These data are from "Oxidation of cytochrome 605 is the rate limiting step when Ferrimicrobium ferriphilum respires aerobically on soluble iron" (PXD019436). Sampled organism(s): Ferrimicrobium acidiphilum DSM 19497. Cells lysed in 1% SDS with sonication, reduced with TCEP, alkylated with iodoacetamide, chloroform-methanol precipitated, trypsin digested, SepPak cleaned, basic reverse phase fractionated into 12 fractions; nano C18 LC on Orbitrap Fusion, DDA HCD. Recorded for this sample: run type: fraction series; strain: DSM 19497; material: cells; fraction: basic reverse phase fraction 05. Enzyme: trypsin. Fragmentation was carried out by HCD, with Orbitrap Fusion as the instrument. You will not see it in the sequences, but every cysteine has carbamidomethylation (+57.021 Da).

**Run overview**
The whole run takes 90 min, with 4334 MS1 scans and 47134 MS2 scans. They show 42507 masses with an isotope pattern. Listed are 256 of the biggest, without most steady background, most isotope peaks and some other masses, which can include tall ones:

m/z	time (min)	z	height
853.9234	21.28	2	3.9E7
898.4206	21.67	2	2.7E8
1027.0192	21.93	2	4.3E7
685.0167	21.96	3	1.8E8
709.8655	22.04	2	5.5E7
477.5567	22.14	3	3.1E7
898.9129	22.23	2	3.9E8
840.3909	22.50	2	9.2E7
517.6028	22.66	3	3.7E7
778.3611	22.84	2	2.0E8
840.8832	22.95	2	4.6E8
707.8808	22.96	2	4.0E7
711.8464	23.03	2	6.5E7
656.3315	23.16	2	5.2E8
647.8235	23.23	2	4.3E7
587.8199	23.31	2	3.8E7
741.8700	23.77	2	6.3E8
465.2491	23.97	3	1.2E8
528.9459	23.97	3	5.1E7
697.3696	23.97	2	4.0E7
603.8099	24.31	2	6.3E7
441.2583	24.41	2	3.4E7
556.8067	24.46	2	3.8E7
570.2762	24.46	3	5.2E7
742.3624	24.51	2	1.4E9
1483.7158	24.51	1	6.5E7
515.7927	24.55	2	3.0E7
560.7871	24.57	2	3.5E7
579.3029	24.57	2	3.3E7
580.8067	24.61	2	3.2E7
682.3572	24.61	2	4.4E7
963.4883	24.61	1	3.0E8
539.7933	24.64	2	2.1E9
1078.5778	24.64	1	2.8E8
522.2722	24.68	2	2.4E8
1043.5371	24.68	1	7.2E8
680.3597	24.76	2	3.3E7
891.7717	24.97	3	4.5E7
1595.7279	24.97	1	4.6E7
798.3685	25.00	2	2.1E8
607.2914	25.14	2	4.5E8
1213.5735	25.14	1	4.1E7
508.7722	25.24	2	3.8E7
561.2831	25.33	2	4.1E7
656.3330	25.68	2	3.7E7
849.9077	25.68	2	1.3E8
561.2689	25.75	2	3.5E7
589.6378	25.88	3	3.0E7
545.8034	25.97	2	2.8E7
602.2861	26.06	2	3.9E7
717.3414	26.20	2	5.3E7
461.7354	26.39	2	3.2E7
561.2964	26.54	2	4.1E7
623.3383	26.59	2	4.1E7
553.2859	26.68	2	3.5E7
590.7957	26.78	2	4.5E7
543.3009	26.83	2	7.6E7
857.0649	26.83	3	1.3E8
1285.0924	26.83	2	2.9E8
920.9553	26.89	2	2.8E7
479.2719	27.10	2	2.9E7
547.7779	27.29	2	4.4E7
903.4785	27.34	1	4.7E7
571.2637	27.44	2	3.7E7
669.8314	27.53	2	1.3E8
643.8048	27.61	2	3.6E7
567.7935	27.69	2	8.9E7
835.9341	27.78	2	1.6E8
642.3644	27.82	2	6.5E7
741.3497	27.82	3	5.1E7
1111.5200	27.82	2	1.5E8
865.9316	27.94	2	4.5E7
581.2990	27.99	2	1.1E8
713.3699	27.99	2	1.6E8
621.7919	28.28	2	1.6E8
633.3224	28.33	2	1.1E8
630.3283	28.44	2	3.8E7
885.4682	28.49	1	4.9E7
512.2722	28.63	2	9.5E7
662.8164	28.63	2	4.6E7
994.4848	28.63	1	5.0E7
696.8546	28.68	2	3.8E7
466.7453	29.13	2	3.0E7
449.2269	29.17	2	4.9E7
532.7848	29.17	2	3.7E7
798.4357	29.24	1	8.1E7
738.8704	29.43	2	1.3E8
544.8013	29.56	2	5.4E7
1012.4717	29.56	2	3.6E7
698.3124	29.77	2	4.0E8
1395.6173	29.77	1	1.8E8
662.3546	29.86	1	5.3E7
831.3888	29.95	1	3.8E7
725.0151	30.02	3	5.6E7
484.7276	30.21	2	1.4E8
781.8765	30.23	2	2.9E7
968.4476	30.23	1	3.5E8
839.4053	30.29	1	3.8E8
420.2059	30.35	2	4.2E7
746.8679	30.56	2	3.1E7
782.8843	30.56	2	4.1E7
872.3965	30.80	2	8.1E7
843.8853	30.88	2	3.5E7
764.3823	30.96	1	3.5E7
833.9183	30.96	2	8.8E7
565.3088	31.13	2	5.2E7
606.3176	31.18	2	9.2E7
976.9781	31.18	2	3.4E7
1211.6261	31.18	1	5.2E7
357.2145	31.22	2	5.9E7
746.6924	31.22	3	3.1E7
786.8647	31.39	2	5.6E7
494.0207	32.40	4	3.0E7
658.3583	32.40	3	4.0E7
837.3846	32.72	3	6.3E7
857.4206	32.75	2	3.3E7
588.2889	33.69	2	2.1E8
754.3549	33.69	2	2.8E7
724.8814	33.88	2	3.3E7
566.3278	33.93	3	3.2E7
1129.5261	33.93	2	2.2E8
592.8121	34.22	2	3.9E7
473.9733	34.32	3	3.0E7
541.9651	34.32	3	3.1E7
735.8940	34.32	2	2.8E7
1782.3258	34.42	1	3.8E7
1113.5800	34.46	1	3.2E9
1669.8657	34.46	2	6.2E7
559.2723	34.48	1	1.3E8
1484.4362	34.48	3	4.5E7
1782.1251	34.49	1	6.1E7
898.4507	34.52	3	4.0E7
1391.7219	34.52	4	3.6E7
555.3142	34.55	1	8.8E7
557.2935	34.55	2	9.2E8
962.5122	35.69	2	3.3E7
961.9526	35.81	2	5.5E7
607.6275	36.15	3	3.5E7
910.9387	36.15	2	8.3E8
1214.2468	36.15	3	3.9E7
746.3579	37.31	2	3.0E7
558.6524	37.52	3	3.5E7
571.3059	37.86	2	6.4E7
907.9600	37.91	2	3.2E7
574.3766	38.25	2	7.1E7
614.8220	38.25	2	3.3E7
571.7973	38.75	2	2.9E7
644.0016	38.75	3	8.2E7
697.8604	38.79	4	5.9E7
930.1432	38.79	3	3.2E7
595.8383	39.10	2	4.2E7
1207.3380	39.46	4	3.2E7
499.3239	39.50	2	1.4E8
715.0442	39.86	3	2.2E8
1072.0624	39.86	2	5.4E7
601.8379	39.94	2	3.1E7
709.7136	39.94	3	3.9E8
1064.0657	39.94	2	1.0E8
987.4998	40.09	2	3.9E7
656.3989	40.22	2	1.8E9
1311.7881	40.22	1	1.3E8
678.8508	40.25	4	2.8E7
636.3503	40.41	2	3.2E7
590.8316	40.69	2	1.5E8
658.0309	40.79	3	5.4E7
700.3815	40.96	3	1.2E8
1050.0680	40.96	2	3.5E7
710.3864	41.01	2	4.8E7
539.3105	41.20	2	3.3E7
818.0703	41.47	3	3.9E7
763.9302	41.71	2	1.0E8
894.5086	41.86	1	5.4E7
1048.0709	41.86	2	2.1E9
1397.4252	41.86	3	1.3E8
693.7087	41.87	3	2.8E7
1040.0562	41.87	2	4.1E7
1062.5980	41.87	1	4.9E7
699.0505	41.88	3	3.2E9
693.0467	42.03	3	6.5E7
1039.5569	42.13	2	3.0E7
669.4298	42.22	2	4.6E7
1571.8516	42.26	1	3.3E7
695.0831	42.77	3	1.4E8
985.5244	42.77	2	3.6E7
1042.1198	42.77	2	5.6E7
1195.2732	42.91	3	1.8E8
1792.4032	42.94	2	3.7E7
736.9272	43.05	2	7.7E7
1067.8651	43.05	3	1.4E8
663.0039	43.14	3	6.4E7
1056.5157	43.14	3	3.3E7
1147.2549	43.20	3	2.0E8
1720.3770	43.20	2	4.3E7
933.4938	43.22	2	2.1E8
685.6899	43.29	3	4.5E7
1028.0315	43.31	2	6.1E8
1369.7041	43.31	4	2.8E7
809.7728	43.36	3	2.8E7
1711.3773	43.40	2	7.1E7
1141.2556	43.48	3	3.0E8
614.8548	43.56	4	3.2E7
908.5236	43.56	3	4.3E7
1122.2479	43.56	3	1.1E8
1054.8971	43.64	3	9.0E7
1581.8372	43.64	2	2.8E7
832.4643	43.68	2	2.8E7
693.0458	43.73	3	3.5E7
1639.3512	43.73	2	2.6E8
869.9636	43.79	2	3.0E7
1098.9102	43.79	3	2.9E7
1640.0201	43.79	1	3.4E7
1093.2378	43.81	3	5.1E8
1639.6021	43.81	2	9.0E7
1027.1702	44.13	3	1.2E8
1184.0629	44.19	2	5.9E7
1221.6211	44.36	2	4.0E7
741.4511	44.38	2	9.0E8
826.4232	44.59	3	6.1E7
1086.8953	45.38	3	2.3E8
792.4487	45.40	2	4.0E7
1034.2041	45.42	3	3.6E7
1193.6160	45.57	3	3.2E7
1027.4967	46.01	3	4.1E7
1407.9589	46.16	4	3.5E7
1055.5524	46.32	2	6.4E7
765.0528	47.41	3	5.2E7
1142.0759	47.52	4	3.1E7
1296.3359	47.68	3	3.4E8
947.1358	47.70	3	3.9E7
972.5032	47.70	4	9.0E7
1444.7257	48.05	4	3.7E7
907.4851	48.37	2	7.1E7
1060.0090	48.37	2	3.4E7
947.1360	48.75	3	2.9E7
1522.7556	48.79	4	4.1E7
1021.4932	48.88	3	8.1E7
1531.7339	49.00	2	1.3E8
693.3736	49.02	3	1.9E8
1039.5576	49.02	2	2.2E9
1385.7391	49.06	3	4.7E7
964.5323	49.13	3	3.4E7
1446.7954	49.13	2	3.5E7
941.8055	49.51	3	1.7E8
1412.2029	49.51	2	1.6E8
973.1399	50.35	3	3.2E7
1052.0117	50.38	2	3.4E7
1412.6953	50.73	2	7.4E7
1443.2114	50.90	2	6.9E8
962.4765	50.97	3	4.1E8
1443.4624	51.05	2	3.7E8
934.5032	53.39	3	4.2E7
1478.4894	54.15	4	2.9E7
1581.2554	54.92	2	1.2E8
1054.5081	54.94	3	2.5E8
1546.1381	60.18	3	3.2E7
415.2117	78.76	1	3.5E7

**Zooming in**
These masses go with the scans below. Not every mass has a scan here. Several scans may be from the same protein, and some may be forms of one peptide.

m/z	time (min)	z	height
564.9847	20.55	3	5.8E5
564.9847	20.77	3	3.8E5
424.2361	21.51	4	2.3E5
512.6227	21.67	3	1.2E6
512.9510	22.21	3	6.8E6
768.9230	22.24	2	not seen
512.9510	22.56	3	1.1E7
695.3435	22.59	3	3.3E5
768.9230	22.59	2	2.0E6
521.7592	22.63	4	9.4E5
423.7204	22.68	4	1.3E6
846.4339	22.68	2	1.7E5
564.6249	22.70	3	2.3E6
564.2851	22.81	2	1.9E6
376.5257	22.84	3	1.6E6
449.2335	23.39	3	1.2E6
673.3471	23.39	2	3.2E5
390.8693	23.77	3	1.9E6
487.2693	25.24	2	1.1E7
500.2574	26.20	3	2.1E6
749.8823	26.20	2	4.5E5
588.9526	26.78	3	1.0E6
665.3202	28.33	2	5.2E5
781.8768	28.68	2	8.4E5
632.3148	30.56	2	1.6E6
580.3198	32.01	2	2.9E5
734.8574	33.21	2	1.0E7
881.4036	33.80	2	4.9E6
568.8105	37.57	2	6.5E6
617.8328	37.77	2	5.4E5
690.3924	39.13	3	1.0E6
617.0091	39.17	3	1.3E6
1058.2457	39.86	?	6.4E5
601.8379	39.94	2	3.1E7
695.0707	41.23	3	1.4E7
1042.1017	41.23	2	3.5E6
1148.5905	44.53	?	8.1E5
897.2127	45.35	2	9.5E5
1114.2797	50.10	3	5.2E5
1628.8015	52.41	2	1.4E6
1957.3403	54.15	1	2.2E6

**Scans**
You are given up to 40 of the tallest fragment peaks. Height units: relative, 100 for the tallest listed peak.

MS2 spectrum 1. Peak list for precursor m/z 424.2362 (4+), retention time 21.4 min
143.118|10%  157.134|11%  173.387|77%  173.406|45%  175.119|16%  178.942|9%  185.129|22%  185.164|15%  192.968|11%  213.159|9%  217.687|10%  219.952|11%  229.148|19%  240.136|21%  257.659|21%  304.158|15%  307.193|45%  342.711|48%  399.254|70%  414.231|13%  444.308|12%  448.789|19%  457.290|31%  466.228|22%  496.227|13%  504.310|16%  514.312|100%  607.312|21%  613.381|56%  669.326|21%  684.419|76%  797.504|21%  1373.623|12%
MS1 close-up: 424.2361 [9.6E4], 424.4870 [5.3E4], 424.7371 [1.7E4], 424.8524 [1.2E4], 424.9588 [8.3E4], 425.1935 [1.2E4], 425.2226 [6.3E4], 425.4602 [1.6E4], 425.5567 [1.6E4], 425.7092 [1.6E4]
Matched peaks: y1 = 175.119; y4 = 457.290; y4²⁺ = 229.148; y5 = 514.312; y5²⁺ = 257.659; y6 = 613.381; y6²⁺ = 307.193; y7 = 684.419; y7²⁺ = 342.711; y8 = 797.504; y8²⁺ = 399.254; y9²⁺ = 448.789; b6 = 669.326; b2-H2O = 240.136; b4-H2O = 466.228; int(LA-CO) = 157.134; int(LA) = 185.129; int(VL-CO) = 185.164; int(VL) = 213.159
Peptide: EKPQ(deam)QGQ(deam)VLAVGPGKR
Estimated probability: 0.60
Other possibilities: EKPQQ(deam)GQ(deam)VLAVGPGKR (confidence 0.20); EKPQ(deam)Q(deam)GQVLAVGPGKR (confidence 0.10)
The doubt is over which residue is modified.

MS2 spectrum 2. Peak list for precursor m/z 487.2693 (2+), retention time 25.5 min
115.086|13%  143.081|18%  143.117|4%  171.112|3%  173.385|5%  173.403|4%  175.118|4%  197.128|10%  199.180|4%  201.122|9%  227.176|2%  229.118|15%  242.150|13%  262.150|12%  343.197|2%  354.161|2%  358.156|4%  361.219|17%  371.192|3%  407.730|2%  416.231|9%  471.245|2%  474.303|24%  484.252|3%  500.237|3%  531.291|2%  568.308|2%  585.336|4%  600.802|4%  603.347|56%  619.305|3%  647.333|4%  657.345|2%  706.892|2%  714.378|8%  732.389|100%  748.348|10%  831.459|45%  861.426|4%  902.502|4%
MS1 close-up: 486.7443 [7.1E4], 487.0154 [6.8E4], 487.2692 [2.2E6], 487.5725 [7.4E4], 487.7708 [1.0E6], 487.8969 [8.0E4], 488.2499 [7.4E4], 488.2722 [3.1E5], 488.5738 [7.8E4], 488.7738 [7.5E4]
Matched peaks: y1 = 175.118; y2 = 262.150; y3 = 361.219; y4 = 474.303; y5 = 603.347; y6 = 732.389; y7 = 831.459; y7²⁺ = 416.231; y8 = 902.502; b2 = 143.081; b3 = 242.150; b4 = 371.192; b5 = 500.237; y5-H2O = 585.336; y6-H2O = 714.378; a2 = 115.086; a4 = 343.197; int(AV-CO) = 143.117; int(AV) = 171.112; int(VE-CO) = 201.122; int(VE) = 229.118; int(VEEL) = 471.245
Peptide: AAVEELVSR
Estimated probability: 0.99

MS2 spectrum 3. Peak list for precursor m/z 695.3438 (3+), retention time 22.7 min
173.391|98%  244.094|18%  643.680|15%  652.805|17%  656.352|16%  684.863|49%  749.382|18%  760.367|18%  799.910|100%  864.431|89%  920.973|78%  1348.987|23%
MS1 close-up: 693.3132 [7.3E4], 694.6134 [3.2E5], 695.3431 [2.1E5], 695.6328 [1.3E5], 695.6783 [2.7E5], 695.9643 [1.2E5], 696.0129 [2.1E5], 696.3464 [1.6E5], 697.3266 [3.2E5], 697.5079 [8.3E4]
Matched peaks: y11²⁺ = 656.352; y12²⁺ = 684.863; y13²⁺ = 749.382; y14²⁺ = 799.910; y15²⁺ = 864.431; y16²⁺ = 920.973; b2 = 244.094
Peptide: NELETEGYAPTVSHQRPR
Estimated probability: 0.90

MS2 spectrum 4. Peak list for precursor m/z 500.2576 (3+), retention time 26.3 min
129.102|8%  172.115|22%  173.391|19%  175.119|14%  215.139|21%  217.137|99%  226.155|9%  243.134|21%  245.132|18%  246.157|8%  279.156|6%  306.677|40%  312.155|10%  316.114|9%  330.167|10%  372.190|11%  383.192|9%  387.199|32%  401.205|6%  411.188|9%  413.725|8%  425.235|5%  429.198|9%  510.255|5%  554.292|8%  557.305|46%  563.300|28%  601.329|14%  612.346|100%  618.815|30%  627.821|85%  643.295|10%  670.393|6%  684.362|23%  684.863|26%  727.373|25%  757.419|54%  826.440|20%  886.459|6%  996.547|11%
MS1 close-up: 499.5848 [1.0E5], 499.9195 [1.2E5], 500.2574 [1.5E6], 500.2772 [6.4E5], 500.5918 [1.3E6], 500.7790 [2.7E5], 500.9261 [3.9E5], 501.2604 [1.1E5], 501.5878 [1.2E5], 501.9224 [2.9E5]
Matched peaks: y1 = 175.119; y3 = 387.199; y5 = 612.346; y5²⁺ = 306.677; y6 = 727.373; y7 = 826.440; y7²⁺ = 413.725; y9 = 996.547; y10²⁺ = 563.300; y11²⁺ = 627.821; y12²⁺ = 684.362; b2 = 245.132; y10-H2O²⁺ = 554.292; y11-H2O²⁺ = 618.815; a2 = 217.137; int(IE-CO) = 215.139; int(PK) = 226.155; int(IE) = 243.134; int(VDP) = 312.155; int(EEG) = 316.114; int(IEEG) = 429.198; y12²⁺ M+1 = 684.863
Peptide: MIEEGLVDPKPDR
Estimated probability: 0.99

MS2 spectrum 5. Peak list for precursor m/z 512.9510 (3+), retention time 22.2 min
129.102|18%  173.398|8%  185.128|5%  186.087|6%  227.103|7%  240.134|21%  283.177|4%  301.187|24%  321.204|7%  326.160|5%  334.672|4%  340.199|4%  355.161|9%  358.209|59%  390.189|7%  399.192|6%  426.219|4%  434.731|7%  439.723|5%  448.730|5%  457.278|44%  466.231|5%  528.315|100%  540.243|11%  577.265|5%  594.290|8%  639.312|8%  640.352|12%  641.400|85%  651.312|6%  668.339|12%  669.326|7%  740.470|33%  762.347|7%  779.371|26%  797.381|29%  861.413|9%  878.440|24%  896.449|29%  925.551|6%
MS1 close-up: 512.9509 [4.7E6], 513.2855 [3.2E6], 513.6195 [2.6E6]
Matched peaks: y3 = 301.187; y4 = 358.209; y5 = 457.278; y6 = 528.315; y7 = 641.400; y7²⁺ = 321.204; y8 = 740.470; y10 = 925.551; y13²⁺ = 640.352; b6 = 669.326; b7 = 797.381; b7²⁺ = 399.192; b8 = 896.449; b8²⁺ = 448.730; y1-H2O = 129.102; y3-H2O = 283.177; y4-H2O = 340.199; b2-H2O = 240.134; b4-H2O = 466.231; b5-H2O = 594.290; b6-H2O = 651.312; b6-H2O²⁺ = 326.160; b7-H2O = 779.371; b7-H2O²⁺ = 390.189; b8-H2O = 878.440; b8-H2O²⁺ = 439.723; int(LA) = 185.128; int(QG) = 186.087; int(PQ(deam)) = 227.103; int(PQ(deam)Q) = 355.161; int(PQ(deam)QGQ) = 540.243; int(PQ(deam)QGQV) = 639.312
Peptide: EKPQ(deam)QGQVLAVGPGK
Estimated probability: 0.80
Other possibilities: EKPQQ(deam)GQVLAVGPGK (confidence 0.15)
The doubt is over which residue is modified.

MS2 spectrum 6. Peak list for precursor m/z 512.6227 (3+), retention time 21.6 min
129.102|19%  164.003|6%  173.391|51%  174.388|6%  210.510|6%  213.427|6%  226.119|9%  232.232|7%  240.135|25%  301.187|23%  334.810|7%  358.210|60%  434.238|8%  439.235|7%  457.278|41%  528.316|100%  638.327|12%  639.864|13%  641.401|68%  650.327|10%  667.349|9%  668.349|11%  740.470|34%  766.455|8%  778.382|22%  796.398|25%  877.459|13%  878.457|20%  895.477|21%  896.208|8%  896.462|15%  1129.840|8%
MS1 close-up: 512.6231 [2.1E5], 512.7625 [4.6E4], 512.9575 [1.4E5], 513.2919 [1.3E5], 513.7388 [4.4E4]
Matched peaks: y3 = 301.187; y4 = 358.210; y5 = 457.278; y6 = 528.316; y7 = 641.401; y8 = 740.470; y13²⁺ = 639.864; b7 = 796.398; y1-H2O = 129.102; b2-H2O = 240.135; b6-H2O = 650.327; b7-H2O = 778.382; b8-H2O = 877.459; b8-H2O²⁺ = 439.235; int(PQ) = 226.119; int(PQQGQV) = 638.327
Peptide: EKPQQGQVLAVGPGK
Estimated probability: 0.99

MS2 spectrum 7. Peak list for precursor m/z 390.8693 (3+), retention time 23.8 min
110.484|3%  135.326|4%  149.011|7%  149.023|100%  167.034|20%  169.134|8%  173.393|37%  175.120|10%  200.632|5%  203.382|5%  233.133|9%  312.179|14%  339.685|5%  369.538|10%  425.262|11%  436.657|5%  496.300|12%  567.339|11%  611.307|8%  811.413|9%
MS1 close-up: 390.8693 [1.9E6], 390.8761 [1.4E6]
Matched peaks: y1 = 175.120; y2 = 312.179; y3 = 425.262; y4 = 496.300; y5 = 567.339; y7 = 811.413; y6-H2O²⁺ = 339.685; b6-CH4SO = 611.307; a2 = 233.133; prec-CH4SO³⁺ = 369.538
Peptide: M(ox)LVDEAALHR
Estimated probability: 0.99

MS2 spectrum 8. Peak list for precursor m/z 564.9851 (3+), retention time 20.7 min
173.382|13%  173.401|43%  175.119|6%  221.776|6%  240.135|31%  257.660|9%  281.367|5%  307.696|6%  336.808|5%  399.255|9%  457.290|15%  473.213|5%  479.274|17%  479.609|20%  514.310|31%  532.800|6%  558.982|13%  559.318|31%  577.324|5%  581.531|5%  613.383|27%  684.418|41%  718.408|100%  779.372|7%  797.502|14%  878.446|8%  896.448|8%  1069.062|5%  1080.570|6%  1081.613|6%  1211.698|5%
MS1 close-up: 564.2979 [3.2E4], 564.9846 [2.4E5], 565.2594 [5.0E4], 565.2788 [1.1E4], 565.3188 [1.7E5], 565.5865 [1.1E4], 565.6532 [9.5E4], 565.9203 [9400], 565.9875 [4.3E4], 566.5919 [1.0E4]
Matched peaks: y1 = 175.119; y4 = 457.290; y5 = 514.310; y5²⁺ = 257.660; y6 = 613.383; y7 = 684.418; y8 = 797.502; y8²⁺ = 399.255; y14²⁺ = 718.408; y14³⁺ = 479.274; b8 = 896.448; b10 = 1080.570; b2-H2O = 240.135; b7-H2O = 779.372; b8-H2O = 878.446; prec-H2O³⁺ = 558.982; prec-NH3³⁺ = 559.318; y14³⁺ M+1 = 479.609
Peptide: EKPQQGQ(deam)VLAVGPGKR
Estimated probability: 0.35
Other possibilities: EKPQ(deam)QGQVLAVGPGKR (confidence 0.30); EKPQQ(deam)GQVLAVGPGKR (confidence 0.25)
The doubt is over which residue is modified.

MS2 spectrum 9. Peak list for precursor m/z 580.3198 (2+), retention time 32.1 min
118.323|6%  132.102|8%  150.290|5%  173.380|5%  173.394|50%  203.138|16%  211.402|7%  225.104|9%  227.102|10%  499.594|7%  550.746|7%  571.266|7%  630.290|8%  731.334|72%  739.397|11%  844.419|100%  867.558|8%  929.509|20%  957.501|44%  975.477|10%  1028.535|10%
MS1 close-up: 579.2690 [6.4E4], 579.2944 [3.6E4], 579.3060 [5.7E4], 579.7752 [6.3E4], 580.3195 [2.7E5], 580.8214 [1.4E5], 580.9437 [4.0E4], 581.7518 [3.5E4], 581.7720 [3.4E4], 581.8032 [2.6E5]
Matched peaks: y1 = 132.102; y2 = 203.138; b7 = 731.334; b8 = 844.419; b9 = 957.501; b10 = 1028.535; a9 = 929.509
Peptide: RAESTGEIIAL
Estimated probability: 0.85

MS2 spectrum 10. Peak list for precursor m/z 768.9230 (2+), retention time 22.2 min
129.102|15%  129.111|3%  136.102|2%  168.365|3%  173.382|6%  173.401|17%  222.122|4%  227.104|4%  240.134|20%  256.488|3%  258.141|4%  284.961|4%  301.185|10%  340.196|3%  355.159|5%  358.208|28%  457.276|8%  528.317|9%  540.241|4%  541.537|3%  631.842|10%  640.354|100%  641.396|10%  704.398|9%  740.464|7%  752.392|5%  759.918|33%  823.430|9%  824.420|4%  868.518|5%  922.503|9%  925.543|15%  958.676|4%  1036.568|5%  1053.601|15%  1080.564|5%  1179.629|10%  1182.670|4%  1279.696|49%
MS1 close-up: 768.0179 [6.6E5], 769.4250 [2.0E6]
Compared with scan 6, this peptide measures about 0.99 Da heavier. Recurring here: scan 6's y3, y4, y5, y6, y7 and y8. Shifted by that mass, divided by the ion's charge: scan 6's y13²⁺ to 640.354.
Matched peaks: y3 = 301.185; y4 = 358.208; y5 = 457.276; y6 = 528.317; y7 = 641.396; y8 = 740.464; y9 = 868.518; y10 = 925.543; y11 = 1053.601; y13 = 1279.696; y13²⁺ = 640.354; y14²⁺ = 704.398; b2 = 258.141; b10 = 1080.564; b11 = 1179.629; y1-H2O = 129.102; y4-H2O = 340.196; y11-NH3 = 1036.568; y13-NH3²⁺ = 631.842; b2-H2O = 240.134; prec-H2O²⁺ = 759.918; int(PQ(deam)) = 227.104; int(PQ(deam)Q) = 355.159; int(PQ(deam)QGQ) = 540.241
Peptide: EKPQ(deam)QGQVLAVGPGK
Estimated probability: 0.95

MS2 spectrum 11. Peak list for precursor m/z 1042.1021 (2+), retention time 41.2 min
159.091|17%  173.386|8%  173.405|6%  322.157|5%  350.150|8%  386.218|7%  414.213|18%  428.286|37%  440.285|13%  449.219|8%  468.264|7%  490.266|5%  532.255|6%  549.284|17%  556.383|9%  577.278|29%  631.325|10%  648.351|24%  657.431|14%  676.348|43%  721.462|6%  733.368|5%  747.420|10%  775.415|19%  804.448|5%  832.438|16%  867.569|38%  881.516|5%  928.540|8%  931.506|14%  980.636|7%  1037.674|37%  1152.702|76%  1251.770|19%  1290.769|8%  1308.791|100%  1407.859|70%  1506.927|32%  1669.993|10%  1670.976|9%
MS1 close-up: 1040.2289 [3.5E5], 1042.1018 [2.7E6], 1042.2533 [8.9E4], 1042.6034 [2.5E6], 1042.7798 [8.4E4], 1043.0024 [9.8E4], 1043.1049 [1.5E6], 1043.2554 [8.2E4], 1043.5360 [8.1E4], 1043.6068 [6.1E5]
Matched peaks: y4 = 428.286; y5 = 556.383; y6 = 657.431; y8 = 867.569; y10 = 1037.674; y11 = 1152.702; y12 = 1251.770; y13 = 1308.791; y14 = 1407.859; y15 = 1506.927; y16 = 1669.993; y17²⁺ = 928.540; b4 = 414.213; b5 = 577.278; b6 = 676.348; b7 = 775.415; b8 = 832.438; b9 = 931.506; y13-H2O = 1290.769; a4 = 386.218; a5 = 549.284; a6 = 648.351; a7 = 747.420; int(WY-CO) = 322.157; int(WY) = 350.150; int(PITK) = 440.285; int(WYV) = 449.219; immonium W = 159.091
Peptide: GGIWYVVGVN(deam)GLPITKPLAK
Estimated probability: 0.99

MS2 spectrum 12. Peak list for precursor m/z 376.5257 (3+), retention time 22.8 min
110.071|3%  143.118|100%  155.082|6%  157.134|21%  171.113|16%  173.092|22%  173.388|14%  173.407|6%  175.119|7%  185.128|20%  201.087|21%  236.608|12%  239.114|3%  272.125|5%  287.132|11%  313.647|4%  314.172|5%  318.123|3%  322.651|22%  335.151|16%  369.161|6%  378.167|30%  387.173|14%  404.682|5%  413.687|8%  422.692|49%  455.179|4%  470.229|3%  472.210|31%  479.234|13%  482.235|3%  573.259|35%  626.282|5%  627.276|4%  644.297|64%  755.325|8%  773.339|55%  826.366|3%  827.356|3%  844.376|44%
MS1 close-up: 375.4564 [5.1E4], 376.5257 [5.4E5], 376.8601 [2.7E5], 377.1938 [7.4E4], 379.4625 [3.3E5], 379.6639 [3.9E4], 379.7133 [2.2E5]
Matched peaks: y1 = 175.119; y2 = 335.151; y3 = 472.210; y3²⁺ = 236.608; y4 = 573.259; y4²⁺ = 287.132; y5 = 644.297; y5²⁺ = 322.651; y6 = 773.339; y6²⁺ = 387.173; y7 = 844.376; y7²⁺ = 422.692; y8²⁺ = 479.234; b2 = 171.113; y2-NH3 = 318.123; y3-NH3 = 455.179; y5-H2O = 626.282; y5-H2O²⁺ = 313.647; y6-H2O = 755.325; y6-H2O²⁺ = 378.167; y7-H2O = 826.366; y7-NH3 = 827.356; y7-H2O²⁺ = 413.687; y8-H2O²⁺ = 470.229; a2 = 143.118; int(AT-H2O) = 155.082; int(IA-CO) = 157.134; int(AT) = 173.092; int(IA) = 185.128; int(AE) = 201.087; int(TH) = 239.114; int(AEA) = 272.125; int(IAE) = 314.172; immonium H = 110.071
Peptide: GIIAEATHCR
Estimated probability: 0.99

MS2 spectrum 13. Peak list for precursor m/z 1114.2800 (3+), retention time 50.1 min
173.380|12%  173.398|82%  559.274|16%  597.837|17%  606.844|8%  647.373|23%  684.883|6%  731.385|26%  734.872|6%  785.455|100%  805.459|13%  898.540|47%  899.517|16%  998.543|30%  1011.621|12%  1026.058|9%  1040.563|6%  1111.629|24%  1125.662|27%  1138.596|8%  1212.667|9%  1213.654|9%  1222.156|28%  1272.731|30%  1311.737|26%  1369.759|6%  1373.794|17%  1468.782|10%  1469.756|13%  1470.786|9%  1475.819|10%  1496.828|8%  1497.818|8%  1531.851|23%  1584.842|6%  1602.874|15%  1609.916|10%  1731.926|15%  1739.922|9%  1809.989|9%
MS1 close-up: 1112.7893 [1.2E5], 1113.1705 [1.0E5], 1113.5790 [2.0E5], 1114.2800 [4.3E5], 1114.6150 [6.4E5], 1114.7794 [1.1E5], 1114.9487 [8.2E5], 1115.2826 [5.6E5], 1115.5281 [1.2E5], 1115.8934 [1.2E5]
Matched peaks: y7 = 785.455; y8 = 898.540; y9 = 1011.621; y10 = 1125.662; y11 = 1272.731; y12 = 1373.794; y14 = 1531.851; y15 = 1602.874; y16 = 1731.926; b6 = 731.385; b9 = 998.543; b10 = 1111.629; b11 = 1212.667; b11²⁺ = 606.844; b12 = 1311.737; b13²⁺ = 684.883; b14 = 1496.828; b15 = 1609.916; b15²⁺ = 805.459; b17 = 1809.989; b23²⁺ = 1222.156; b11-H2O²⁺ = 597.837; b12-H2O²⁺ = 647.373; b20-H2O²⁺ = 1026.058; b23-NH3²⁺ = 1213.654
Peptide: RVNVFDPAVLTVGQIEAGTTFNIIPELATVR
Estimated probability: 0.99

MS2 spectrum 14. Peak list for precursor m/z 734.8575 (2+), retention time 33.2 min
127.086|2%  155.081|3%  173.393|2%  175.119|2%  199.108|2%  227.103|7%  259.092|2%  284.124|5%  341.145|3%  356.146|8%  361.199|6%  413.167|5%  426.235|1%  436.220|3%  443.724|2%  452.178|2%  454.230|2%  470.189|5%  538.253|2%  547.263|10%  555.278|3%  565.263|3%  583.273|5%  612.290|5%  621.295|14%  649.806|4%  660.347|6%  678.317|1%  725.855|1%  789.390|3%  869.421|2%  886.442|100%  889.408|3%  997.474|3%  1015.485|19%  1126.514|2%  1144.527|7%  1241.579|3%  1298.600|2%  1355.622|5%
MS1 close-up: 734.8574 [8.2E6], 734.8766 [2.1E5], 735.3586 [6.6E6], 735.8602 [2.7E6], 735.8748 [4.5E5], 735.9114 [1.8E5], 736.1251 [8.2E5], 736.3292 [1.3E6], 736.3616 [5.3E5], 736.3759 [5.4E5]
Matched peaks: y1 = 175.119; y2 = 361.199; y4 = 547.263; y5 = 660.347; y6 = 789.390; y7 = 886.442; y7²⁺ = 443.724; y8 = 1015.485; y9 = 1144.527; y10 = 1241.579; y10²⁺ = 621.295; y11 = 1298.600; y11²⁺ = 649.806; y12 = 1355.622; y12²⁺ = 678.317; b5 = 454.230; b6 = 583.273; y7-NH3 = 869.421; y8-H2O = 997.474; y9-H2O = 1126.514; y10-H2O²⁺ = 612.290; b5-H2O = 436.220; b6-H2O = 565.263; a5 = 426.235; a6 = 555.278; prec-H2O²⁺ = 725.855; int(GP-CO) = 127.086; int(GP) = 155.081; int(PE-CO) = 199.108; int(PE) = 227.103; int(EE) = 259.092; int(GPE) = 284.124; int(GGPE) = 341.145; int(PEE) = 356.146; int(GPEE) = 413.167
Peptide: LGGPEEPELGEWR
Estimated probability: 0.99

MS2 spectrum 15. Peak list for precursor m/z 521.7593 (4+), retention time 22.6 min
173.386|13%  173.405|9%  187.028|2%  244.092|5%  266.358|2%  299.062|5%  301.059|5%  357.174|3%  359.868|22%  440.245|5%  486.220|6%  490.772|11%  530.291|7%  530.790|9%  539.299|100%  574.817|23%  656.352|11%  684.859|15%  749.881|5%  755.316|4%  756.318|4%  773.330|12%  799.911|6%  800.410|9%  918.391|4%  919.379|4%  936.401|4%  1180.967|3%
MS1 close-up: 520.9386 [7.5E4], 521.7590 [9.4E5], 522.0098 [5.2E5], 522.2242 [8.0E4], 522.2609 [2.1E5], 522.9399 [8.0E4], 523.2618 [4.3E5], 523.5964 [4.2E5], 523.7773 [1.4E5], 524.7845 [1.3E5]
Same neutral mass as scan 3, at another charge and at about the same time. Shared peaks include scan 3's b2, y11²⁺, y12²⁺ and y14²⁺.
Matched peaks: y7²⁺ = 440.245; y8²⁺ = 490.772; y9²⁺ = 539.299; y9³⁺ = 359.868; y10²⁺ = 574.817; y11²⁺ = 656.352; y12²⁺ = 684.859; y14²⁺ = 799.911; b2 = 244.092; b3 = 357.174; b4 = 486.220; b7 = 773.330; b8 = 936.401; y9-H2O²⁺ = 530.291; y9-NH3²⁺ = 530.790; b7-H2O = 755.316; b8-H2O = 918.391; y14²⁺ M+1 = 800.410
Peptide: NELETEGYAPTVSHQRPR
Estimated probability: 0.99

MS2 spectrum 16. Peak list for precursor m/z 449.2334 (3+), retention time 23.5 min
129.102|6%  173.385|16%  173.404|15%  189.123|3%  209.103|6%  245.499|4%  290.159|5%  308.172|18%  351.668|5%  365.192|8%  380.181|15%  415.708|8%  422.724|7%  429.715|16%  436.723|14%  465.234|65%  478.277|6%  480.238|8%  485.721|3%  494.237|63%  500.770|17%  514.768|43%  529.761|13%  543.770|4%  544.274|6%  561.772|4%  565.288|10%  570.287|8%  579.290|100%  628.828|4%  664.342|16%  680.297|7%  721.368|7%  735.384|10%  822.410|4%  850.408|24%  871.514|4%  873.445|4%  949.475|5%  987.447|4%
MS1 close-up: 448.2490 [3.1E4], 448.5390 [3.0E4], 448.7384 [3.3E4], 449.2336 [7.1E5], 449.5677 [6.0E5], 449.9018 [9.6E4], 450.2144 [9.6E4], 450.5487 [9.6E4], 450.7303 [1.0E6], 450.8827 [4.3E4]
Matched peaks: y2 = 189.123; b3 = 308.172; b4 = 365.192; b5 = 478.277; b7 = 664.342; b8 = 735.384; b9²⁺ = 436.723; b10²⁺ = 465.234; b11²⁺ = 514.768; b12²⁺ = 579.290; b13²⁺ = 628.828; y9-H2O = 850.408; b3-H2O = 290.159; b12-H2O²⁺ = 570.287; int(AH) = 209.103
Peptide: VAHGIADAHGVEVA
Estimated probability: 0.99

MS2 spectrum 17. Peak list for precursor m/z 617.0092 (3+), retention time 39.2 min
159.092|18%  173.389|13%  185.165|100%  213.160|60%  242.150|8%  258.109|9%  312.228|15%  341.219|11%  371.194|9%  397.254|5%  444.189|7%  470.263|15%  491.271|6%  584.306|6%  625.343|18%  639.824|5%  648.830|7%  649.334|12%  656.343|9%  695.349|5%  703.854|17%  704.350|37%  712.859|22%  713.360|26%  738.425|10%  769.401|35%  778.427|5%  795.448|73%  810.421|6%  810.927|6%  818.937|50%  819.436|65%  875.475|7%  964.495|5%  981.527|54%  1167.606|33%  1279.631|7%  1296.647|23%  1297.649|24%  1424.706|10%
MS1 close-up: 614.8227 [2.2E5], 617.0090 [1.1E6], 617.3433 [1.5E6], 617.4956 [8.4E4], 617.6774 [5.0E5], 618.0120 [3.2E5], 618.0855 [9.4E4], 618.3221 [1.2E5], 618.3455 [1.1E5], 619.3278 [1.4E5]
Matched peaks: no assignments
Peptide: not identified

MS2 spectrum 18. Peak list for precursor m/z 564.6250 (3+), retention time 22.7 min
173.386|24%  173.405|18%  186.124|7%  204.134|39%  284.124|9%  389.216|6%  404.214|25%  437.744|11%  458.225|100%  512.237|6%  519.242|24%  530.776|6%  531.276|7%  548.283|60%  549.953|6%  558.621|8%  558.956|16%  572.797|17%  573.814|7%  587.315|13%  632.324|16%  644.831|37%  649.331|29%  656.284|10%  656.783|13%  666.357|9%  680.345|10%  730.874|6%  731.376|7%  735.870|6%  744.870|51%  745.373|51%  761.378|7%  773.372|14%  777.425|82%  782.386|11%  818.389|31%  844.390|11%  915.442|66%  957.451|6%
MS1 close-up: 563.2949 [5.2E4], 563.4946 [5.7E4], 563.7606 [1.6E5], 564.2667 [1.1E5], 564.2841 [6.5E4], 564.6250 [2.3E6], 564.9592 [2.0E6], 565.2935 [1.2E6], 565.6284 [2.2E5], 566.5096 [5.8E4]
Matched peaks: y2 = 204.134; y4 = 404.214; y5 = 519.242; y6 = 632.324; y8 = 818.389; y9 = 915.442; y9²⁺ = 458.225; y11²⁺ = 572.797; b4 = 548.283; b5 = 649.331; b6 = 777.425; b6²⁺ = 389.216; b7²⁺ = 437.744; b9²⁺ = 530.776; b10²⁺ = 587.315; b11²⁺ = 644.831; b12²⁺ = 680.345; b13²⁺ = 744.870; y2-H2O = 186.124; b13-H2O²⁺ = 735.870; prec-H2O³⁺ = 558.621; int(PGE) = 284.124; int(PGEIN(deam)) = 512.237; b9²⁺ M+1 = 531.276; prec-H2O³⁺ M+1 = 558.956; b13²⁺ M+1 = 745.373
Peptide: YRLDTKPGEIN(deam)AEGK
Estimated probability: 0.99

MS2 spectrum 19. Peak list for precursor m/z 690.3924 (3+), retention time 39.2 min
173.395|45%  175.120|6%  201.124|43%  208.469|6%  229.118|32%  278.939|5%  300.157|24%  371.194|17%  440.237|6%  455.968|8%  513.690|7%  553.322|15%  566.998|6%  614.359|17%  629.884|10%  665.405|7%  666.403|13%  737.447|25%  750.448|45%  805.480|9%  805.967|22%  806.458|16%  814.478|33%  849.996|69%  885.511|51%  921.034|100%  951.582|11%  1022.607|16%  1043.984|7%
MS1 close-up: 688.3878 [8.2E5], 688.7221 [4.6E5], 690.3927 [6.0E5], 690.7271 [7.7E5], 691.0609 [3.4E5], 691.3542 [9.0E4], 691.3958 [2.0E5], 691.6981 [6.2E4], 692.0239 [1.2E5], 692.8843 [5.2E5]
Matched peaks: y1 = 175.120; y3 = 440.237; y4 = 553.322; y5 = 666.403; y6 = 737.447; y8 = 951.582; y9 = 1022.607; y11²⁺ = 629.884; y14²⁺ = 750.448; y15²⁺ = 814.478; y16²⁺ = 849.996; y17²⁺ = 885.511; y18²⁺ = 921.034; y18³⁺ = 614.359; b2 = 229.118; b3 = 300.157; b4 = 371.194; y15-H2O²⁺ = 805.480; y15-NH3²⁺ = 805.967; b17-H2O²⁺ = 806.458; a2 = 201.124
Peptide: DIAAAQGLAHVATIAILQHR
Estimated probability: 0.99

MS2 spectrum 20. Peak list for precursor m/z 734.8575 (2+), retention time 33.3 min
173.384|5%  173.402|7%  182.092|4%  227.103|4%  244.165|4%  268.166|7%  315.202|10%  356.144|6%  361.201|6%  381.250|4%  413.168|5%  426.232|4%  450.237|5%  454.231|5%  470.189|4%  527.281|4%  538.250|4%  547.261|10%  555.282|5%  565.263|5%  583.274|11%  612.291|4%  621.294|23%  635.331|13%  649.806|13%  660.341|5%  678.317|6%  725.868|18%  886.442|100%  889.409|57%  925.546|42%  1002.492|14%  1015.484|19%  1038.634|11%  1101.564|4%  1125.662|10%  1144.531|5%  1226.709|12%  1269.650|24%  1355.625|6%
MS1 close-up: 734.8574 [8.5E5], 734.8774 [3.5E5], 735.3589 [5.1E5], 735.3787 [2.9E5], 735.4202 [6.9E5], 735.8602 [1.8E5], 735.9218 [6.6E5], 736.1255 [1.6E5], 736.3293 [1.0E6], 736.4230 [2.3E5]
Same precursor as scan 14 and at about the same time. Shared peaks include that scan's y5, y7, y8, y9, y10²⁺, y11²⁺, y12 and y12²⁺.
Matched peaks: y2 = 361.201; y4 = 547.261; y5 = 660.341; y7 = 886.442; y8 = 1015.484; y9 = 1144.531; y10²⁺ = 621.294; y11²⁺ = 649.806; y12 = 1355.625; y12²⁺ = 678.317; b5 = 454.231; b6 = 583.274; y10-H2O²⁺ = 612.291; b6-H2O = 565.263; a6 = 555.282; int(PE) = 227.103; int(PEE) = 356.144; int(GPEE) = 413.168
Peptide: LGGPEEPELGEWR
Estimated probability: 0.99
Probably mixed in: SGVTSLGNGVLAVAPK, 2+, precursor 735.42. Ions: y2 = 244.165; y3 = 315.202; y10 = 925.546; y11 = 1038.634; y12 = 1125.662; y13 = 1226.709

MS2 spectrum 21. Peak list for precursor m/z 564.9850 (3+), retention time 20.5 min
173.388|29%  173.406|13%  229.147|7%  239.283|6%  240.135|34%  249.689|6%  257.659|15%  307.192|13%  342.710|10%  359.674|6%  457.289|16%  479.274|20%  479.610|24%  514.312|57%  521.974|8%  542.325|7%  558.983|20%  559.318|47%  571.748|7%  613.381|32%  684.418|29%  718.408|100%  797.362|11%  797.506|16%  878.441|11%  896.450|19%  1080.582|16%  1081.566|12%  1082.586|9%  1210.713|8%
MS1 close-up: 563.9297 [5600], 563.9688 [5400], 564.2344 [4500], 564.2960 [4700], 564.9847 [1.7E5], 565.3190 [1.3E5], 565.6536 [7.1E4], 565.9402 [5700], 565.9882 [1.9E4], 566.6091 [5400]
Matched peaks: y4 = 457.289; y4²⁺ = 229.147; y5 = 514.312; y5²⁺ = 257.659; y6 = 613.381; y6²⁺ = 307.192; y7 = 684.418; y7²⁺ = 342.710; y8 = 797.506; y14²⁺ = 718.408; y14³⁺ = 479.274; y15³⁺ = 521.974; b8 = 896.450; b10 = 1080.582; b2-H2O = 240.135; b8-H2O = 878.441; prec-H2O³⁺ = 558.983; y14³⁺ M+1 = 479.610
Peptide: EKPQQGQ(deam)VLAVGPGKR
Estimated probability: 0.35
Other possibilities: EKPQQ(deam)GQVLAVGPGKR (confidence 0.30); EKPQ(deam)QGQVLAVGPGKR (confidence 0.25)
The doubt is over which residue is modified.

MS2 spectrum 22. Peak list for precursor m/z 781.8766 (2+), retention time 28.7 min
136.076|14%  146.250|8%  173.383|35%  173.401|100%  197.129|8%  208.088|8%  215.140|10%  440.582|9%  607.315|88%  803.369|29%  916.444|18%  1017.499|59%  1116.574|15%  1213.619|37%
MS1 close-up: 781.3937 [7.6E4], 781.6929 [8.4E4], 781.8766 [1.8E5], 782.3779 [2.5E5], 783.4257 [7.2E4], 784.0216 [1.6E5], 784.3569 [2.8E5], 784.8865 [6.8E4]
Matched peaks: y8 = 803.369; y9 = 916.444; y10 = 1017.499; y11 = 1116.574; y12 = 1213.619; y12²⁺ = 607.315; int(PV) = 197.129; int(TL) = 215.140; immonium Y = 136.076
Peptide: EGYPVTLNDAAGAER
Estimated probability: 0.90

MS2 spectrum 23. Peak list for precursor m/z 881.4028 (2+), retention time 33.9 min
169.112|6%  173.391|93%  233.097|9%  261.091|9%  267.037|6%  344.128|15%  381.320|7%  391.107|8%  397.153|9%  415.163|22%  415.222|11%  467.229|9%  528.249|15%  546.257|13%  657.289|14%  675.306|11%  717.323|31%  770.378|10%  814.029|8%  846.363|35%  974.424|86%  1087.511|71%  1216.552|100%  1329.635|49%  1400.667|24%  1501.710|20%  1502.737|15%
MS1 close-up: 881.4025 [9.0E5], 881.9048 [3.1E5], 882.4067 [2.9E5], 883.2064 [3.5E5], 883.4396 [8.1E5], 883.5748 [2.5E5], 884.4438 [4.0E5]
Matched peaks: y3 = 467.229; y5 = 717.323; y6 = 846.363; y7 = 974.424; y8 = 1087.511; y9 = 1216.552; y10 = 1329.635; y11 = 1400.667; y12 = 1501.710; b2 = 261.091; b5 = 546.257; b6 = 675.306; b3-H2O = 344.128; b4-H2O = 415.163; b5-H2O = 528.249; b6-H2O = 657.289; b7-H2O = 770.378; a2 = 233.097; int(TALE) = 415.222
Peptide: EMTALEIQESYYER
Estimated probability: 0.99

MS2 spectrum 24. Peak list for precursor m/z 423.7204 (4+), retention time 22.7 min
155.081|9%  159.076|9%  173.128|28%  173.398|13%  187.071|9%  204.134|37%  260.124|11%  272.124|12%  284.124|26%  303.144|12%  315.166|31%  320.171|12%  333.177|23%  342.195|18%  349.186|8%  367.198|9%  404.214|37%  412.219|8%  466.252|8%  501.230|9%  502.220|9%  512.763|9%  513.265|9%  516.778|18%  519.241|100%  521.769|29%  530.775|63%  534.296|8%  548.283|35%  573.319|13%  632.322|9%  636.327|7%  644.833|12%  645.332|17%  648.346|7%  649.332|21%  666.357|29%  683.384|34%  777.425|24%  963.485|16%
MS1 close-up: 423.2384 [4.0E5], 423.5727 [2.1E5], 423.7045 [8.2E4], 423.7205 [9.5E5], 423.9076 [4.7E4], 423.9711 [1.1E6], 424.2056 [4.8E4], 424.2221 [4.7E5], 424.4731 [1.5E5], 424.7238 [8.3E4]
The same neutral mass as scan 18, in a different charge state and at about the same time. Recurring here: scan 18's b5, b6, b9²⁺, b11²⁺, y2, y4, y5 and y6.
Matched peaks: y2 = 204.134; y3 = 333.177; y4 = 404.214; y5 = 519.241; y5²⁺ = 260.124; y6 = 632.322; b2 = 320.171; b4 = 548.283; b5 = 649.332; b6 = 777.425; b8²⁺ = 466.252; b9²⁺ = 530.775; b11²⁺ = 644.833; y3-H2O = 315.166; y5-H2O = 501.230; y10-H2O²⁺ = 513.265; b2-NH3 = 303.144; b9-H2O²⁺ = 521.769; int(PG) = 155.081; int(GE-CO) = 159.076; int(GE) = 187.071; int(PGE) = 284.124; int(KPGE) = 412.219; b11²⁺ M+1 = 645.332
Peptide: YRLDTKPGEIN(deam)AEGK
Estimated probability: 0.99

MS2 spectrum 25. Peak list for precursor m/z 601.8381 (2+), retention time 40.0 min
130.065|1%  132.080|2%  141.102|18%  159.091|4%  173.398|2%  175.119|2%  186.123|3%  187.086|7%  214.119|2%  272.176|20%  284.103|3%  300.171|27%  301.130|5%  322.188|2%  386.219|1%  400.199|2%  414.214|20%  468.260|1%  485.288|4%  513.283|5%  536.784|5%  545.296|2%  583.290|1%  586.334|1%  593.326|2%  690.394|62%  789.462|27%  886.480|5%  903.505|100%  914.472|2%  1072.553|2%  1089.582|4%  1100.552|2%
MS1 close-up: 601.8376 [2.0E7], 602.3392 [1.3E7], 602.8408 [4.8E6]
Matched peaks: y1 = 175.119; y2 = 322.188; y6 = 690.394; y7 = 789.462; y8 = 903.505; y9 = 1089.582; y9²⁺ = 545.296; b2 = 300.171; b3 = 414.214; b4 = 513.283; y5-NH3 = 586.334; y8-NH3 = 886.480; y9-NH3 = 1072.553; y9-NH3²⁺ = 536.784; b5-NH3 = 583.290; a2 = 272.176; a3 = 386.219; a4 = 485.288; prec-NH3²⁺ = 593.326; int(NV-CO) = 186.123; int(NV) = 214.119; int(WN) = 301.130; int(WNV) = 400.199; immonium W = 159.091
Peptide: LWNVSPALFR
Estimated probability: 0.99

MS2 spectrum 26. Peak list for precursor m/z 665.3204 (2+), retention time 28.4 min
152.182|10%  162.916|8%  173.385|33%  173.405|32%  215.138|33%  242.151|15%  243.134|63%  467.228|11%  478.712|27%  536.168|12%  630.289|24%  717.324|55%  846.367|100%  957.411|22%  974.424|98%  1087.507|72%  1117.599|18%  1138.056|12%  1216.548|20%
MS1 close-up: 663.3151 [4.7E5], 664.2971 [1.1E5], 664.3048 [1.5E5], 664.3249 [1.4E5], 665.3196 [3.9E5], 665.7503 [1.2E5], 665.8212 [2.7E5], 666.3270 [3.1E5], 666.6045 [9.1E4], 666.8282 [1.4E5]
Against scan 23, the neutral mass is about 432.16 Da lighter. Recurring here: that scan's y3, y5, y6, y7, y8 and y9. Shifted by that mass: that scan's b6 to 243.134 (b2 here).
Matched peaks: y3 = 467.228; y4 = 630.289; y5 = 717.324; y6 = 846.367; y7 = 974.424; y8 = 1087.507; y9 = 1216.548; b2 = 243.134; y7-H2O²⁺ = 478.712; a2 = 215.138; int(IQ) = 242.151
Peptide: LEIQESYYER
Estimated probability: 0.99

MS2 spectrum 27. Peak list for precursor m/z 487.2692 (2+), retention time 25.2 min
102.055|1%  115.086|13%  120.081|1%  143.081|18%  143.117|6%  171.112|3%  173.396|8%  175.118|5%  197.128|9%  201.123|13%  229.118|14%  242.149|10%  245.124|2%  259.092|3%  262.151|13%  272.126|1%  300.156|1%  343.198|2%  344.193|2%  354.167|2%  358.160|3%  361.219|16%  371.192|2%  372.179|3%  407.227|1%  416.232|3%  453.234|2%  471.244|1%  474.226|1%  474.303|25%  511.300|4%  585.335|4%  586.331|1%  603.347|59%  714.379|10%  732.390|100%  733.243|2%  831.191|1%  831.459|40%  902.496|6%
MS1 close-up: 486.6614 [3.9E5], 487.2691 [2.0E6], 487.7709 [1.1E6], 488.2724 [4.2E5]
Same precursor as scan 2 and at about the same time. Shared peaks include that scan's y2, y3, y4, y5, y6, y7, y7²⁺ and y8.
Matched peaks: y1 = 175.118; y2 = 262.151; y3 = 361.219; y4 = 474.303; y5 = 603.347; y6 = 732.390; y7 = 831.459; y7²⁺ = 416.232; y8 = 902.496; b2 = 143.081; b3 = 242.149; b4 = 371.192; y2-NH3 = 245.124; y3-NH3 = 344.193; y5-H2O = 585.335; y6-H2O = 714.379; y7-H2O²⁺ = 407.227; a2 = 115.086; a4 = 343.198; int(AV-CO) = 143.117; int(AV) = 171.112; int(VE-CO) = 201.123; int(VE) = 229.118; int(EE) = 259.092; int(AVE) = 300.156; int(EEL-H2O) = 354.167; int(VEE) = 358.160; int(EEL) = 372.179; int(VEEL) = 471.244; immonium E = 102.055
Peptide: AAVEELVSR
Estimated probability: 0.99

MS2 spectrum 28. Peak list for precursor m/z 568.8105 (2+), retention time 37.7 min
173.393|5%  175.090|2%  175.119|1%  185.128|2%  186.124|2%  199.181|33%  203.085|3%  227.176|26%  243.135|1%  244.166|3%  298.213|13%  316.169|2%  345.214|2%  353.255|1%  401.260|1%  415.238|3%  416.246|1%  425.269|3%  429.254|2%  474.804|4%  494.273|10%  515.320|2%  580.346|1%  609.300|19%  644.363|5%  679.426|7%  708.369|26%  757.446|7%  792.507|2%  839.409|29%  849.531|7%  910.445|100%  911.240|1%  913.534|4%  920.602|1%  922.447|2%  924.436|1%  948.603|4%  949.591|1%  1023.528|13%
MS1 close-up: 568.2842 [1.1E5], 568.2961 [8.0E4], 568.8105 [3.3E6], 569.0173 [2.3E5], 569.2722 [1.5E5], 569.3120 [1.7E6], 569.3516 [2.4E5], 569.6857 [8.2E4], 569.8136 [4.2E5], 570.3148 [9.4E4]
Matched peaks: y1 = 175.119; y4 = 494.273; y5 = 609.300; y6 = 708.369; y7 = 839.409; y8 = 910.445; y9 = 1023.528; b2 = 227.176; b3 = 298.213; b4 = 429.254; a2 = 199.181; a4 = 401.260; int(AM-CO) = 175.090; int(LA) = 185.128; int(AM) = 203.085; int(LAM) = 316.169; int(LAMV) = 415.238
Peptide: ILAMVDAFTR
Estimated probability: 0.99
Probably mixed in: VLRPGGVLGVLEVATPK, 3+, precursor 569.02. Ions: y2 = 244.166; y3 = 345.214; y5 = 515.320; y6 = 644.363; b7 = 679.426; y7 = 757.446; b8 = 792.507; b9 = 849.531; y9 = 913.534; b10 = 948.603

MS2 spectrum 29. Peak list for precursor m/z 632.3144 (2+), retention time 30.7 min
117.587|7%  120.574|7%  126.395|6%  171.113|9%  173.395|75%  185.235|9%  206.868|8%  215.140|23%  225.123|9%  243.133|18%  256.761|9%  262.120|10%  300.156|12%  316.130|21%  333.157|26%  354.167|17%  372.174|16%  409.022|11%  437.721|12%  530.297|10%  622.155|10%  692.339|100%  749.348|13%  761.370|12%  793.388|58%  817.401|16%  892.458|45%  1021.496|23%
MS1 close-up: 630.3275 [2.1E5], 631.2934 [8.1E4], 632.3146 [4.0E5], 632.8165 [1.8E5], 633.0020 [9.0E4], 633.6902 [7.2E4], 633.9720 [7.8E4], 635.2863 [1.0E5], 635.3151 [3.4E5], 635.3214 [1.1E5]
Matched peaks: y6 = 692.339; y7 = 793.388; y8 = 892.458; y9 = 1021.496; b2 = 243.133; b3 = 372.174; y8-H2O²⁺ = 437.721; b2-H2O = 225.123; b3-H2O = 354.167; a2 = 215.140
Peptide: ELEVTPEGFSR
Estimated probability: 0.90

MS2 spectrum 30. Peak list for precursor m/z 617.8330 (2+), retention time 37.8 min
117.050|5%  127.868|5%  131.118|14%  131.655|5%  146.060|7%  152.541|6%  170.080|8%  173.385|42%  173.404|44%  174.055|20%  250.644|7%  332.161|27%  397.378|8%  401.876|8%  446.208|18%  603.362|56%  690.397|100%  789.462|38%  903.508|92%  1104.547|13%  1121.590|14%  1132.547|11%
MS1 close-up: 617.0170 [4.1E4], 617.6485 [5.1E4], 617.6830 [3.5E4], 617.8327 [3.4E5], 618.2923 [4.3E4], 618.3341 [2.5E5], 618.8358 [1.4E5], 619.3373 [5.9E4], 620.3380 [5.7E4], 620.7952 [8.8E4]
Against scan 25, the neutral mass is about 31.99 Da heavier. Shared peaks include that scan's y6, y7 and y8. Moved by the same mass: scan 25's b2 to 332.161, b3 to 446.208, y9 to 1121.590.
Matched peaks: y5 = 603.362; y6 = 690.397; y7 = 789.462; y8 = 903.508; y9 = 1121.590; b2 = 332.161; b3 = 446.208; y9-NH3 = 1104.547
Peptide: LW(diox)NVSPALFR
Estimated probability: 0.90

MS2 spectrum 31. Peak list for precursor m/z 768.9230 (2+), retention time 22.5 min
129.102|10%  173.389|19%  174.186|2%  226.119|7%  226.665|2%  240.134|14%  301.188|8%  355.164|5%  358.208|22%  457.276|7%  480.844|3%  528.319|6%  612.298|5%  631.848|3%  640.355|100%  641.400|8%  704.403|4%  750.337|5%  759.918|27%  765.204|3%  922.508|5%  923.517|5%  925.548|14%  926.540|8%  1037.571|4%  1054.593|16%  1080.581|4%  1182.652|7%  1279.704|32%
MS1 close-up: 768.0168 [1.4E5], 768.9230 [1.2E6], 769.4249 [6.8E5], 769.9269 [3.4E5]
The same precursor as scan 10 and at about the same time. A modification may sit on another residue here, which would move the fragments between the two sites. The peaks in common include that scan's y4, y5, y6, y7, y10, y13, y13²⁺ and y14²⁺.
Matched peaks: y3 = 301.188; y4 = 358.208; y5 = 457.276; y6 = 528.319; y7 = 641.400; y10 = 925.548; y11 = 1054.593; y12 = 1182.652; y13 = 1279.704; y13²⁺ = 640.355; y14²⁺ = 704.403; b5 = 612.298; b10 = 1080.581; y1-H2O = 129.102; y11-NH3 = 1037.571; y13-NH3²⁺ = 631.848; b2-H2O = 240.134; prec-H2O²⁺ = 759.918; int(PQ) = 226.119; int(PQQ(deam)) = 355.164
Peptide: EKPQQ(deam)GQVLAVGPGK
Estimated probability: 0.90
Other possibilities: EKPQQGQ(deam)VLAVGPGK (confidence 0.05)
The doubt is over which residue is modified.

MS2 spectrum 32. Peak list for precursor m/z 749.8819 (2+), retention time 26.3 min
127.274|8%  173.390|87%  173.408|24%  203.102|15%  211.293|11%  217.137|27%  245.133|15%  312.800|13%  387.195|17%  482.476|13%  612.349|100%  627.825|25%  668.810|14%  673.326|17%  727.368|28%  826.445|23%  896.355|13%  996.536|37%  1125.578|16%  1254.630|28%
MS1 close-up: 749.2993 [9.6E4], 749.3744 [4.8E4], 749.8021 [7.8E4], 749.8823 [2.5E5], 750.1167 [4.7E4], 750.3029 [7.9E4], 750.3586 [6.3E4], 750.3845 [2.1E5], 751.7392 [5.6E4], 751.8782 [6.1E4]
The same neutral mass as scan 4, in a different charge state and at about the same time. The peaks in common include scan 4's b2, y3, y5, y6, y7, y9 and y11²⁺.
Matched peaks: y3 = 387.195; y5 = 612.349; y6 = 727.368; y7 = 826.445; y9 = 996.536; y10 = 1125.578; y11 = 1254.630; y11²⁺ = 627.825; b2 = 245.133; b6 = 673.326; a2 = 217.137
Peptide: MIEEGLVDPKPDR
Estimated probability: 0.99

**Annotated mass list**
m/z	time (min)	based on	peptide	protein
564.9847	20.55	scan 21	EKPQQGQ(deam)VLAVGPGKR (site uncertain)	groS1
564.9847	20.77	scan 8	EKPQQGQ(deam)VLAVGPGKR (site uncertain)	groS1
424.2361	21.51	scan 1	EKPQ(deam)QGQ(deam)VLAVGPGKR (site uncertain)	groS1
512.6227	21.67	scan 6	EKPQQGQVLAVGPGK	groS1
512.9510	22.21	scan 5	EKPQ(deam)QGQVLAVGPGK (site uncertain)	groS1
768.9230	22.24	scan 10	EKPQ(deam)QGQVLAVGPGK	groS1
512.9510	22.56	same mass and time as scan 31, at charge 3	EKPQQ(deam)GQVLAVGPGK (site uncertain)	groS1
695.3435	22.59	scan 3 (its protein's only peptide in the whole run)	NELETEGYAPTVSHQRPR	relA (rests on one peptide)
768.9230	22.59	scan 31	EKPQQ(deam)GQVLAVGPGK (site uncertain)	groS1
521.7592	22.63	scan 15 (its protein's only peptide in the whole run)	NELETEGYAPTVSHQRPR	relA (rests on one peptide)
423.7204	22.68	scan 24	YRLDTKPGEIN(deam)AEGK	Lipoprotein (A0A0D8FY41)
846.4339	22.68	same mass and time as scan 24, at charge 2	YRLDTKPGEIN(deam)AEGK	Lipoprotein (A0A0D8FY41)
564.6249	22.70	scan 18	YRLDTKPGEIN(deam)AEGK	Lipoprotein (A0A0D8FY41)
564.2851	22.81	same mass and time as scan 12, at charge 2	GIIAEATHCR	ANTAR domain protein (A0A0D8FQD6)
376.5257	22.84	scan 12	GIIAEATHCR	ANTAR domain protein (A0A0D8FQD6)
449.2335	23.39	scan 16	VAHGIADAHGVEVA	yxeP
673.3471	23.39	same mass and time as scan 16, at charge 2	VAHGIADAHGVEVA	yxeP
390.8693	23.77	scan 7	M(ox)LVDEAALHR	yxeP
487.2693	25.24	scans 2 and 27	AAVEELVSR	yxeP
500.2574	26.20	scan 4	MIEEGLVDPKPDR	yxeP
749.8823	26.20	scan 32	MIEEGLVDPKPDR	yxeP
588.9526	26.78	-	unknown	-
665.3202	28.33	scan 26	LEIQESYYER	pafA
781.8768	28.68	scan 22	EGYPVTLNDAAGAER	yxeP
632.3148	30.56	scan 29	ELEVTPEGFSR	lcfB1
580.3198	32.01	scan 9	RAESTGEIIAL	groS1
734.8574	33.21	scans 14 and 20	LGGPEEPELGEWR	pyrG
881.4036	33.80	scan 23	EMTALEIQESYYER	pafA
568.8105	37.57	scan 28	ILAMVDAFTR	lcfB1
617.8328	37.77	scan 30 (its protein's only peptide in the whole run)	LW(diox)NVSPALFR	ctaA2 (rests on one peptide)
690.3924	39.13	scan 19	DIAAAQGLAHVATIAILQHR	ANTAR domain protein (A0A0D8FQD6)
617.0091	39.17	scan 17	unknown	-
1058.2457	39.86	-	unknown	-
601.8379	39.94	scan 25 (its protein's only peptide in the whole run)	LWNVSPALFR	ctaA2 (rests on one peptide)
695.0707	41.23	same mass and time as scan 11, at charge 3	GGIWYVVGVN(deam)GLPITKPLAK	Lipoprotein (A0A0D8FY41)
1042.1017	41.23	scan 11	GGIWYVVGVN(deam)GLPITKPLAK	Lipoprotein (A0A0D8FY41)
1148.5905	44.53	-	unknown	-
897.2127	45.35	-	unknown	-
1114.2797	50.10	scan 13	RVNVFDPAVLTVGQIEAGTTFNIIPELATVR	yxeP
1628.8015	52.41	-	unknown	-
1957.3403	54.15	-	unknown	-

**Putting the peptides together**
- Scans 1, 5, 6, 8, 9, 10, 21 and 31: 3 peptides of Co-chaperonin GroES (groS1, A0A0D8FX15). These scans cover residues 33-58 of its 97 residues.
- Scans 2, 4, 7, 13, 16, 22, 27 and 32: 6 peptides of Putative hydrolase YxeP (yxeP, A0A0D8FXT0). These scans cover residues 151-163, 230-260, 272-294, 300-314 and 373-382 of its 394 residues.
- Scans 11, 18 and 24: 2 peptides of Lipoprotein (FEAC_11300, A0A0D8FY41). These scans cover residues 178-212 of its 218 residues.
- Scans 12 and 19: 2 peptides of ANTAR domain protein (FEAC_27820, A0A0D8FQD6). These scans cover residues 169-188 and 215-224 of its 264 residues.
- Scans 23 and 26: 2 peptides of Pup--protein ligase (pafA, A0A0D8FXC5). These scans cover residues 278-291 of its 457 residues.
- Scans 28 and 29: 2 peptides of Long-chain-fatty-acid--CoA ligase (lcfB1, A0A0D8FUR8). These scans cover residues 21-31 and 71-80 of its 552 residues.